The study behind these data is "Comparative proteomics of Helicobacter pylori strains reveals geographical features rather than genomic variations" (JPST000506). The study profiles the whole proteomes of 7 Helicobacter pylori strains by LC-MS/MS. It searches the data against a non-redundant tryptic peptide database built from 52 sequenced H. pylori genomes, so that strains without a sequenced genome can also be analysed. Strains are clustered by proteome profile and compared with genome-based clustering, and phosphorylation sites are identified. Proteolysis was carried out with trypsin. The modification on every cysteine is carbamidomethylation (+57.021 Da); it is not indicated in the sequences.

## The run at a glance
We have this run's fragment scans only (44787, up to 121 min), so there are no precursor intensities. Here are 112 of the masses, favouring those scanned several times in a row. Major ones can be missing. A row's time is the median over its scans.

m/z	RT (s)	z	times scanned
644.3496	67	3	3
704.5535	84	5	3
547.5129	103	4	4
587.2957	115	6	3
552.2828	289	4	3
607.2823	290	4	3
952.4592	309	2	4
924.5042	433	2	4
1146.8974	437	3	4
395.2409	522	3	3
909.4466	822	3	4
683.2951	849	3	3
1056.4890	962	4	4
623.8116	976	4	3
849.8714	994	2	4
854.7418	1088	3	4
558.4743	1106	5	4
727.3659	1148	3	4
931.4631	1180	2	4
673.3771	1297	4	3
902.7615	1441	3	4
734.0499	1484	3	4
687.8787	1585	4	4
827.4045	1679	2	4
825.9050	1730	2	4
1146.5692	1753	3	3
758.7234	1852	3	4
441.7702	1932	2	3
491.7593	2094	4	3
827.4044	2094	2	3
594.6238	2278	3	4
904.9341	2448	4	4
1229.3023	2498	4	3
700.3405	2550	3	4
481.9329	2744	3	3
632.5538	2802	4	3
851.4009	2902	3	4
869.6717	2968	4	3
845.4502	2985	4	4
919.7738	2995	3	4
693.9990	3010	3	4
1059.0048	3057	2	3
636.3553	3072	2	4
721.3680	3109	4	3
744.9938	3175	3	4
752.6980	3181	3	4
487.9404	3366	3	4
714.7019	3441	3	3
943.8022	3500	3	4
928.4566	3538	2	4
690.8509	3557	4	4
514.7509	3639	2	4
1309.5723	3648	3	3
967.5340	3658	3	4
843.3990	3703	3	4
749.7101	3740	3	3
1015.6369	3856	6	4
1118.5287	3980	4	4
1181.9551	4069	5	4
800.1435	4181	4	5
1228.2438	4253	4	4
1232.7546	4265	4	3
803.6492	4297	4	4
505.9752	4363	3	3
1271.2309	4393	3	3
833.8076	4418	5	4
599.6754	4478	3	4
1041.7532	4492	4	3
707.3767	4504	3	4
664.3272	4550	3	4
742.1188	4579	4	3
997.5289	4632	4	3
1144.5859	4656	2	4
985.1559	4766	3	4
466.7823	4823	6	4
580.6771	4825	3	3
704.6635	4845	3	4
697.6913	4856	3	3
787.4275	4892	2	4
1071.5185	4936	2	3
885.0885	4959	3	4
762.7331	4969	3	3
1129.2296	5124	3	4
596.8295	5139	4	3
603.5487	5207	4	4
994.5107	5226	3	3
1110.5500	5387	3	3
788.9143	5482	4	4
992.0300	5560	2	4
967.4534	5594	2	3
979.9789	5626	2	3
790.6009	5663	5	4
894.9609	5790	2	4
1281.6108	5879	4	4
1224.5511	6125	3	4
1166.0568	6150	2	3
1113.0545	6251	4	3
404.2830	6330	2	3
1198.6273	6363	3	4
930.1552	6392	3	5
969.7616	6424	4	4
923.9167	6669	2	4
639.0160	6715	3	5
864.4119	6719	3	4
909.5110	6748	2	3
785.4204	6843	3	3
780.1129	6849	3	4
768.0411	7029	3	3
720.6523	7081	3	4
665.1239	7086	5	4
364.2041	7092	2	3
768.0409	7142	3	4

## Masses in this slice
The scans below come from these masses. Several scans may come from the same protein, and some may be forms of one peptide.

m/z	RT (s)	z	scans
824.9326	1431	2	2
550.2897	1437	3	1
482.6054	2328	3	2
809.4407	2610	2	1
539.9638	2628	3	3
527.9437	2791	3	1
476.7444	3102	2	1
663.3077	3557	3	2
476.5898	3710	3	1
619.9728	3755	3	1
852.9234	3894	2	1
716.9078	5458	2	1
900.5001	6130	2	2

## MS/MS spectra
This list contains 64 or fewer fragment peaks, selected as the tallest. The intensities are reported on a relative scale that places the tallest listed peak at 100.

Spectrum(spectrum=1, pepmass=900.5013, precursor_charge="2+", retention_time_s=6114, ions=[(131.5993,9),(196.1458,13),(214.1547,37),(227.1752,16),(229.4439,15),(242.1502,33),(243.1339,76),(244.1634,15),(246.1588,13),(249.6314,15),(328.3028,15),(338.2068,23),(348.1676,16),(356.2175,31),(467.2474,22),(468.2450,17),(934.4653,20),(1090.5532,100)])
Annotation: y2 at 244.1634, y8 at 934.4653, y10 at 1090.5532, b2 at 242.1502, b3-NH3 at 338.2068, b4-NH3 at 467.2474, a2 at 214.1547, int. IL at 227.1752, int. LE at 243.1339, int. ILE at 356.2175
Potential peptides:
1) QILELIGVDFNLNSPK (probable, 90%)
Protein: DNA polymerase I (polA, P56105)

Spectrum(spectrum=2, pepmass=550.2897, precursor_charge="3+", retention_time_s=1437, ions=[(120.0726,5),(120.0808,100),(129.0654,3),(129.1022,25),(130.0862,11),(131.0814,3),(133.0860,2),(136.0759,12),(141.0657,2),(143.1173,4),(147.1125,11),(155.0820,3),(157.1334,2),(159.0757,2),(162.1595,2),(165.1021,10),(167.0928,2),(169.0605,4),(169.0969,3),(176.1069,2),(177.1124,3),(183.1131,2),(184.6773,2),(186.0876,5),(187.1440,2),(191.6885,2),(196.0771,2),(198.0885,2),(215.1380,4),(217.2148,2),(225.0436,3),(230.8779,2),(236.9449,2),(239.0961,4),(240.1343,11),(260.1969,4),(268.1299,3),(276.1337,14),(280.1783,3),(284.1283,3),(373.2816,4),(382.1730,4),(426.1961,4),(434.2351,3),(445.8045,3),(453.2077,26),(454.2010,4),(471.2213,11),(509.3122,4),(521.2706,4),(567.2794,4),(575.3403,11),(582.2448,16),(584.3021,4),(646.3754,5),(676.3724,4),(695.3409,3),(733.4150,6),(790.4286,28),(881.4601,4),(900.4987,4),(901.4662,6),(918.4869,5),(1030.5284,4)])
Annotation: y1 at 147.1125, y2 at 260.1969, y3 at 373.2816, y3++ at 187.1440, y5 at 575.3403, y6 at 646.3754, y7 at 733.4150, y8 at 790.4286, y9 at 918.4869, b5 at 471.2213, b6 at 584.3021, y1-H2O at 129.1022, y1-NH3 at 130.0862, y9-NH3 at 901.4662, b2-H2O at 169.0605, b3-H2O at 268.1299, b4-H2O at 382.1730, b5-H2O at 453.2077, b6-NH3 at 567.2794, a2 at 159.0757, int. NA at 186.0876, int. FQ at 276.1337, imm. F at 120.0808
Potential peptides:
1) EGVNAIFQGSASDLLK (secure, 99%)
Protein: DNA polymerase I (polA, P56105)

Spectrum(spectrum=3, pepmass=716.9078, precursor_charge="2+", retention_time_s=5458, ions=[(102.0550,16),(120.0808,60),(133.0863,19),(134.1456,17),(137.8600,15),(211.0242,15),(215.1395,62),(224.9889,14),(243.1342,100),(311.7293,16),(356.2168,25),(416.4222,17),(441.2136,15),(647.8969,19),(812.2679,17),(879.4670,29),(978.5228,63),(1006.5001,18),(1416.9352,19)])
Annotation: y7 at 879.4670, y8 at 978.5228, b2 at 243.1342, b3 at 356.2168, a2 at 215.1395, imm. E at 102.0550
Potential peptides:
1) IELVVALEEVYR (probable, 90%)
Protein: Fructose-1,6-bisphosphatase class 1 (fbp, A0A0L0Q431)

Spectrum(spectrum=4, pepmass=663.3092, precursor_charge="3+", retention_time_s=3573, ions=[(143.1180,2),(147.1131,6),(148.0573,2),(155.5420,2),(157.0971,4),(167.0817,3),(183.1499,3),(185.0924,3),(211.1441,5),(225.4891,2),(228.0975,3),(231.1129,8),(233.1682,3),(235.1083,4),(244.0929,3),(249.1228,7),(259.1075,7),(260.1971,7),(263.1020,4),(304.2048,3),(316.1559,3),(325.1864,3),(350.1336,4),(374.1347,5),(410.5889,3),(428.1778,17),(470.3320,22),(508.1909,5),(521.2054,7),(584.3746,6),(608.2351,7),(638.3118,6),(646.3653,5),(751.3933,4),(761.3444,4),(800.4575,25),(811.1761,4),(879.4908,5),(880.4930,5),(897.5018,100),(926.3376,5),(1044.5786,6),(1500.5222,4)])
Annotation: y1 at 147.1131, y2 at 260.1971, y4 at 470.3320, y5 at 584.3746, y7 at 800.4575, y8 at 897.5018, y9 at 1044.5786, y11++ at 638.3118, y8-H2O at 879.4908, y8-NH3 at 880.4930, b2-H2O at 259.1075, b3-H2O at 374.1347, b4-H2O at 521.2054, b5-H2O at 608.2351, b8-H2O at 926.3376, a2 at 249.1228, int. PS-CO at 157.0971, int. PS-H2O at 167.0817, int. PL-CO at 183.1499, int. PS at 185.0924, int. PL at 211.1441, int. FS at 235.1083, int. EN at 244.0929, int. FD at 263.1020, int. NPL at 325.1864, int. DFS at 350.1336, int. PSEN at 428.1778
Potential peptides:
1) EFDFSSCAFPSENPLLK (secure, 99%)
Protein: a variant or close relative of DNA polymerase I (polA, P56105)

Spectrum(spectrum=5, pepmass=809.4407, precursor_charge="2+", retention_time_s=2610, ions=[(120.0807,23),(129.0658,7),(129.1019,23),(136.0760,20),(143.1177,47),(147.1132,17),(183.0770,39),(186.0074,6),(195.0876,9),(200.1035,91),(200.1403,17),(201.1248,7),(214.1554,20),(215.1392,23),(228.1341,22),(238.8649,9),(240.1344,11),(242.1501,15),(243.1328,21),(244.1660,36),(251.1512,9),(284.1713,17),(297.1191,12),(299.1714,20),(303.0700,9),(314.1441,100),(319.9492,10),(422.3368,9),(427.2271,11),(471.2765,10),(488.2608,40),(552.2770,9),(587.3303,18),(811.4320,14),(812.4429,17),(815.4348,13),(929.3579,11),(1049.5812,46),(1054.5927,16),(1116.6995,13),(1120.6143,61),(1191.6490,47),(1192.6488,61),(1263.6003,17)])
Annotation: y1 at 147.1132, y2 at 284.1713, y4 at 488.2608, y5 at 587.3303, y9 at 1049.5812, y10 at 1120.6143, y11 at 1191.6490, b2 at 200.1035, b3 at 314.1441, b4 at 427.2271, y1-H2O at 129.1019, b2-NH3 at 183.0770, b3-NH3 at 297.1191, b6-NH3 at 552.2770, int. GH at 195.0876, int. NL-CO at 200.1403, int. SL at 201.1248, int. NL at 228.1341, int. NLA at 299.1714, imm. F at 120.0807, imm. Y at 136.0760, y11 iso1 at 1192.6488
Potential peptides:
1) AQNLAASLYVVFGHK (secure, 99%)
Protein: Fructose-1,6-bisphosphatase class 1 (fbp, A0A0L0Q431)

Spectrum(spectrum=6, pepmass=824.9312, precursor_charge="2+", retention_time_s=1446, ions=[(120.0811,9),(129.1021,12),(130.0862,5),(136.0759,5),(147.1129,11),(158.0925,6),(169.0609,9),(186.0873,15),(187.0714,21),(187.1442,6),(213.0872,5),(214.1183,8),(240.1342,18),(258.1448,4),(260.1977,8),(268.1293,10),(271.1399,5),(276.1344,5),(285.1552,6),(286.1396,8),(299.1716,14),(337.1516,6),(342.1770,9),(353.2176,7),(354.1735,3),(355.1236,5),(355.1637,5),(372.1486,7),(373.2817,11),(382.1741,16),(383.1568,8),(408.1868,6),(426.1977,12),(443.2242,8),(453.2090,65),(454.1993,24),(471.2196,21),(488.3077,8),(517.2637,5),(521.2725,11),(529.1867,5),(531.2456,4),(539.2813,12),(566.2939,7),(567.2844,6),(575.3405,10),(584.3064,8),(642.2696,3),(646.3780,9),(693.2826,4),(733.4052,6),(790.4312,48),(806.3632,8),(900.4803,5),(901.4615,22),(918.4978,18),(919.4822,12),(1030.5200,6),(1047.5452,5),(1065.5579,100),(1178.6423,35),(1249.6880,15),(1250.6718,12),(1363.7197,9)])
Same neutral mass as scan 2, at another charge and at about the same time. Shared peaks include that scan's y1, y2, y3, y5, y6, y7, y8 and y9.
Annotation: y1 at 147.1129, y2 at 260.1977, y3 at 373.2817, y4 at 488.3077, y5 at 575.3405, y6 at 646.3780, y7 at 733.4052, y8 at 790.4312, y9 at 918.4978, y10 at 1065.5579, y11 at 1178.6423, y12 at 1249.6880, y13 at 1363.7197, b2 at 187.0714, b3 at 286.1396, b5 at 471.2196, b6 at 584.3064, y1-H2O at 129.1021, y1-NH3 at 130.0862, y9-H2O at 900.4803, y9-NH3 at 901.4615, y10-H2O at 1047.5452, b2-H2O at 169.0609, b3-H2O at 268.1293, b4-H2O at 382.1741, b4-NH3 at 383.1568, b5-H2O at 453.2090, b6-H2O at 566.2939, a3 at 258.1448, a5 at 443.2242, int. NA-CO at 158.0925, int. NA at 186.0873, int. VN at 214.1183, int. GVN at 271.1399, int. FQ at 276.1344, int. VNA at 285.1552, int. NAI at 299.1716, int. GVNA at 342.1770, imm. F at 120.0811, y12 iso1 at 1250.6718
Potential peptides:
1) EGVNAIFQGSASDLLK (secure, 99%)
Protein: DNA polymerase I (polA, P56105)

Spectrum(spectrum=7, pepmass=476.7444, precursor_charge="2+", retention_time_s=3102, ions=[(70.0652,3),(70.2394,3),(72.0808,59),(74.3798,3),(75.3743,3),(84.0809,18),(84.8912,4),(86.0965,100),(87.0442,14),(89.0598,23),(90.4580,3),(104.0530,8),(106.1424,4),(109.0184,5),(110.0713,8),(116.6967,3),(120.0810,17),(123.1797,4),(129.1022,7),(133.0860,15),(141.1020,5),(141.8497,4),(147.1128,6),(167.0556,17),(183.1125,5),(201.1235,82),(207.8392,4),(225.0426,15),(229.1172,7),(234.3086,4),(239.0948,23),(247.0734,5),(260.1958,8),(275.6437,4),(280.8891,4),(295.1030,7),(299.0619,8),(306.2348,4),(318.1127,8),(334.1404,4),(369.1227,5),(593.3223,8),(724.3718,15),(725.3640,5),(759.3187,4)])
Annotation: y1 at 147.1128, y2 at 260.1958, y5 at 593.3223, y6 at 724.3718, b2 at 229.1172, y1-H2O at 129.1022, a2 at 201.1235, int. MD at 247.0734, int. MDA at 318.1127, int. DAF at 334.1404, imm. K-NH3 at 84.0809, imm. L/I at 86.0965, imm. M at 104.0530, imm. F at 120.0810, y6 iso1 at 725.3640
Potential peptides:
1) DLMDAFLK (probable, 85%)
Protein: a variant or close relative of DNA polymerase I (polA, P56105)

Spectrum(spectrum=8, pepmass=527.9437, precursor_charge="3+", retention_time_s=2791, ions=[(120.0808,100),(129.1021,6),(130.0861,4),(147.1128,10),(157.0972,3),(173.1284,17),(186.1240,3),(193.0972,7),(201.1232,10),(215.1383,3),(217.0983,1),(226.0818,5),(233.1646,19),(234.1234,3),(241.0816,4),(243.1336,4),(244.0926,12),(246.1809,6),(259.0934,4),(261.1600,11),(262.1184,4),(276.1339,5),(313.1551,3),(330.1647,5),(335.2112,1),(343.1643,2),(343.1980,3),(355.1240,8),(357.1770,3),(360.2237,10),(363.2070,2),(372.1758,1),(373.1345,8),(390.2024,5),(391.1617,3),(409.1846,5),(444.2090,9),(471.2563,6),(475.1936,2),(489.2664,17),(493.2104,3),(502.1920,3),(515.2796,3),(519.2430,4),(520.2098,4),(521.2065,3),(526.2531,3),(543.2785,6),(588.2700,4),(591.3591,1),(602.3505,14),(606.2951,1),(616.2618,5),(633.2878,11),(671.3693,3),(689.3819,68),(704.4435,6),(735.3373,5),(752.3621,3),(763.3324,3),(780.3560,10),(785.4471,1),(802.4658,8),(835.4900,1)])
Annotation: y1 at 147.1128, y2 at 246.1809, y3 at 360.2237, y4 at 489.2664, y5 at 602.3505, y6 at 689.3819, y7 at 802.4658, b2 at 261.1600, b3 at 390.2024, b4 at 519.2430, b5 at 633.2878, b6 at 780.3560, y1-H2O at 129.1021, y1-NH3 at 130.0861, y3-NH3 at 343.1980, y4-H2O at 471.2563, y6-H2O at 671.3693, y7-NH3 at 785.4471, b5-NH3 at 616.2618, b6-NH3 at 763.3324, a2 at 233.1646, a6 at 752.3621, int. LS-CO at 173.1284, int. LS at 201.1232, int. LE-CO at 215.1383, int. EN-H2O at 226.0818, int. NF-CO at 234.1234, int. EE-H2O at 241.0816, int. LE at 243.1336, int. EN at 244.0926, int. EE at 259.0934, int. NF at 262.1184, int. SLE at 330.1647, int. ENV at 343.1643, int. EEN-H2O at 355.1240, int. LEN at 357.1770, int. LEE at 372.1758, int. EEN at 373.1345, int. ENF at 391.1617, int. SLEN at 444.2090, int. EENF at 520.2098, imm. F at 120.0808
Potential peptides:
1) FLEENFLSLENVK (secure, 99%)
Protein: Fructose-1,6-bisphosphatase class 1 (fbp, A0A0L0Q431)

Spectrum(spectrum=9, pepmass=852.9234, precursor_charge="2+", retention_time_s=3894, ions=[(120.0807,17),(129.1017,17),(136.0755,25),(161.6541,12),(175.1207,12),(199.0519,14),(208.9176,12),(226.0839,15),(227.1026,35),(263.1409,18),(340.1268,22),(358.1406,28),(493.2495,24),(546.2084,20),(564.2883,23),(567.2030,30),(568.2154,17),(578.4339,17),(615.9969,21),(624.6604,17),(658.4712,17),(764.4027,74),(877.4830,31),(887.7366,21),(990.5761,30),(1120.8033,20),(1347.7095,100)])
Annotation: y1 at 175.1207, y5 at 493.2495, y6 at 564.2883, y8 at 764.4027, y9 at 877.4830, y10 at 990.5761, y13 at 1347.7095, b3 at 358.1406, b2-NH3 at 226.0839, b3-H2O at 340.1268, b5-NH3 at 567.2030, int. PE at 227.1026, imm. F at 120.0807, b5-NH3 iso1 at 568.2154
Potential peptides:
1) QNDPEMILSLAGGGFR (probable, 90%)
Protein: prephenate dehydrogenase (HG562_06790, A0AAE7P629)

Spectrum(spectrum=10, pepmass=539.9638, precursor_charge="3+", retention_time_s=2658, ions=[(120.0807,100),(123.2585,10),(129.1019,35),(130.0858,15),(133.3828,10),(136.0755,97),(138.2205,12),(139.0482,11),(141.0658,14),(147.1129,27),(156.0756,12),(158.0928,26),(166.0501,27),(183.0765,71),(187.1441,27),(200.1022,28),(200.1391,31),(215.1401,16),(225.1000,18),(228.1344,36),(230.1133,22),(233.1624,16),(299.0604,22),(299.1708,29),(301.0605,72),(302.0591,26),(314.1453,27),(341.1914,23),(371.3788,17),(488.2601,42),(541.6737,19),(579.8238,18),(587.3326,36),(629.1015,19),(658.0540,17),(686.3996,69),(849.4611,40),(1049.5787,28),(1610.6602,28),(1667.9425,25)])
Same neutral mass as scan 5, at another charge. Shared peaks include scan 5's b2, b3, y1, y4, y5 and y9.
Annotation: y1 at 147.1129, y3 at 341.1914, y4 at 488.2601, y5 at 587.3326, y6 at 686.3996, y7 at 849.4611, y9 at 1049.5787, b2 at 200.1022, b3 at 314.1453, y1-H2O at 129.1019, y1-NH3 at 130.0858, b2-NH3 at 183.0765, int. NL-CO at 200.1391, int. NL at 228.1344, int. AAS at 230.1133, int. NLA at 299.1708, imm. F at 120.0807, imm. Y at 136.0755
Potential peptides:
1) AQNLAASLYVVFGHK (secure, 99%)
Protein: Fructose-1,6-bisphosphatase class 1 (fbp, A0A0L0Q431)

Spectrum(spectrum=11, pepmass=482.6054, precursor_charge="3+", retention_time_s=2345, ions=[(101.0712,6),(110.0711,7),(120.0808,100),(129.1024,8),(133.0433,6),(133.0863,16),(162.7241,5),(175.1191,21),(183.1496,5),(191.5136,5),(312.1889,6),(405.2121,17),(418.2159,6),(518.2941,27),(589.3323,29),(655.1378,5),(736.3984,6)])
Annotation: y1 at 175.1191, y3 at 405.2121, y4 at 518.2941, y5 at 589.3323, y6 at 736.3984, int. PLT at 312.1889, imm. F at 120.0808
Potential peptides:
1) SPLTPITFALTER (probable, 90%)
Protein: Ferrochelatase (hemH, P56107)

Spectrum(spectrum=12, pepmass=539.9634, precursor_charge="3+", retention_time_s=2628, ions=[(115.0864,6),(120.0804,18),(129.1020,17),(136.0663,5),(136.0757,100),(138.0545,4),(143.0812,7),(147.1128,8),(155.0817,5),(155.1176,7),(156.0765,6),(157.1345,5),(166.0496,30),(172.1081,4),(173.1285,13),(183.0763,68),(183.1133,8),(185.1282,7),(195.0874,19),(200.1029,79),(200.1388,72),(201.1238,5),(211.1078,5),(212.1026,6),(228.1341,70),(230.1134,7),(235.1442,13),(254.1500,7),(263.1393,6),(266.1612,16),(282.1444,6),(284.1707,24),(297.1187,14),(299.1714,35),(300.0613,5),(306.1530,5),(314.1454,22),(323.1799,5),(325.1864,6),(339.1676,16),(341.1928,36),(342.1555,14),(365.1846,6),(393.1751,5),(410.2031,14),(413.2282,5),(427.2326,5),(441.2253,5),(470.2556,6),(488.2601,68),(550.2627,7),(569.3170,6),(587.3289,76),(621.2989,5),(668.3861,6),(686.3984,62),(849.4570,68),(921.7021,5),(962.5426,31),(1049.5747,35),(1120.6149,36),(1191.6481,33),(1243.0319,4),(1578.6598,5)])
Same precursor as scan 10. Shared peaks include scan 10's b3, y1, y3, y4, y5, y6, y7 and y9.
Annotation: y1 at 147.1128, y2 at 284.1707, y3 at 341.1928, y4 at 488.2601, y5 at 587.3289, y6 at 686.3984, y7 at 849.4570, y8 at 962.5426, y9 at 1049.5747, y10 at 1120.6149, y11 at 1191.6481, b2 at 200.1029, b3 at 314.1454, b4 at 427.2326, y1-H2O at 129.1020, y2-H2O at 266.1612, y3-H2O at 323.1799, y4-H2O at 470.2556, b2-NH3 at 183.0763, b3-NH3 at 297.1187, b4-NH3 at 410.2031, a2 at 172.1081, int. AA-CO at 115.0864, int. AA at 143.0812, int. LA-CO at 157.1345, int. SL-CO at 173.1285, int. SL-H2O at 183.1133, int. LA at 185.1282, int. GH at 195.0874, int. NL-CO at 200.1388, int. SL at 201.1238, int. AAS-H2O at 212.1026, int. NL at 228.1341, int. AAS at 230.1134, int. YV-CO at 235.1442, int. YV at 263.1393, int. NLA at 299.1714, int. FGH at 342.1555, int. VFGH at 441.2253, imm. F at 120.0804, imm. Y at 136.0757
Potential peptides:
1) AQNLAASLYVVFGHK (secure, 99%)
Protein: Fructose-1,6-bisphosphatase class 1 (fbp, A0A0L0Q431)

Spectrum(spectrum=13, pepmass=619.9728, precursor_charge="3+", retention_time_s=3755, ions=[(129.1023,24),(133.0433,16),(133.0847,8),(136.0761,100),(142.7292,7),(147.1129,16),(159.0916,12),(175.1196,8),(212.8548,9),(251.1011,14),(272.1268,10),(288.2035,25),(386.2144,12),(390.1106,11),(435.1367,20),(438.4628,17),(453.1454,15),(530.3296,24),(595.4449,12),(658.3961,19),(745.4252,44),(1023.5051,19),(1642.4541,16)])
Annotation: y1 at 175.1196, y2 at 288.2035, y4 at 530.3296, y5 at 658.3961, y6 at 745.4252, y8 at 1023.5051, b3 at 453.1454, b3-H2O at 435.1367, int. YS at 251.1011, int. GVD at 272.1268, imm. C(cam) at 133.0433, imm. Y at 136.0761
Potential peptides:
1) EYCLLGVDYSQIELR (secure, 99%)
Protein: DNA polymerase I (polA, P56105)

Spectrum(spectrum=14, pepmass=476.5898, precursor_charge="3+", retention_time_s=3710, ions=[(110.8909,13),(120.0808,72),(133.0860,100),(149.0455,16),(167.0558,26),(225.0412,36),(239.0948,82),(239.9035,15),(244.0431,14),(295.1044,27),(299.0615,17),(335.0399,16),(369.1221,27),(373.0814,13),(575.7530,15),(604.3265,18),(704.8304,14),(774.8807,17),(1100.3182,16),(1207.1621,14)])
Annotation: -
Potential peptides:
1) IEM[+15.9949]SAKVHARNR (uncertain, 45%)
Protein: Tyrosine recombinase XerH (xerH, A0A2A6XFS9), if the peptide is right

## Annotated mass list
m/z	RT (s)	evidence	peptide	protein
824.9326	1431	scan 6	EGVNAIFQGSASDLLK	polA
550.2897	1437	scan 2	EGVNAIFQGSASDLLK	polA
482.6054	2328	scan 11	SPLTPITFALTER	hemH
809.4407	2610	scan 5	AQNLAASLYVVFGHK	fbp
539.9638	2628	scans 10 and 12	AQNLAASLYVVFGHK	fbp
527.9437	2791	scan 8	FLEENFLSLENVK	fbp
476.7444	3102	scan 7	DLMDAFLK	a variant or close relative of polA
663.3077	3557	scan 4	EFDFSSCAFPSENPLLK	a variant or close relative of polA
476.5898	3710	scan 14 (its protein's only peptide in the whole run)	IEM[+15.9949]SAKVHARNR (only a guess)	xerH, if the peptide is right (rests on one peptide)
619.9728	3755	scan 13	EYCLLGVDYSQIELR	polA
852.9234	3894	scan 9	QNDPEMILSLAGGGFR	prephenate dehydrogenase (A0AAE7P629)
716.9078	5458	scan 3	IELVVALEEVYR	fbp
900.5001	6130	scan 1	QILELIGVDFNLNSPK	polA

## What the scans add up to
- Scans 1, 2, 4, 6, 7 and 13: 5 peptides of DNA polymerase I (polA, P56105) or of its close relatives.
- Scans 3, 5, 8, 10 and 12: 3 peptides of Fructose-1,6-bisphosphatase class 1 (fbp, A0A0L0Q431). These scans cover residues 61-73 and 123-149 of its 290 residues.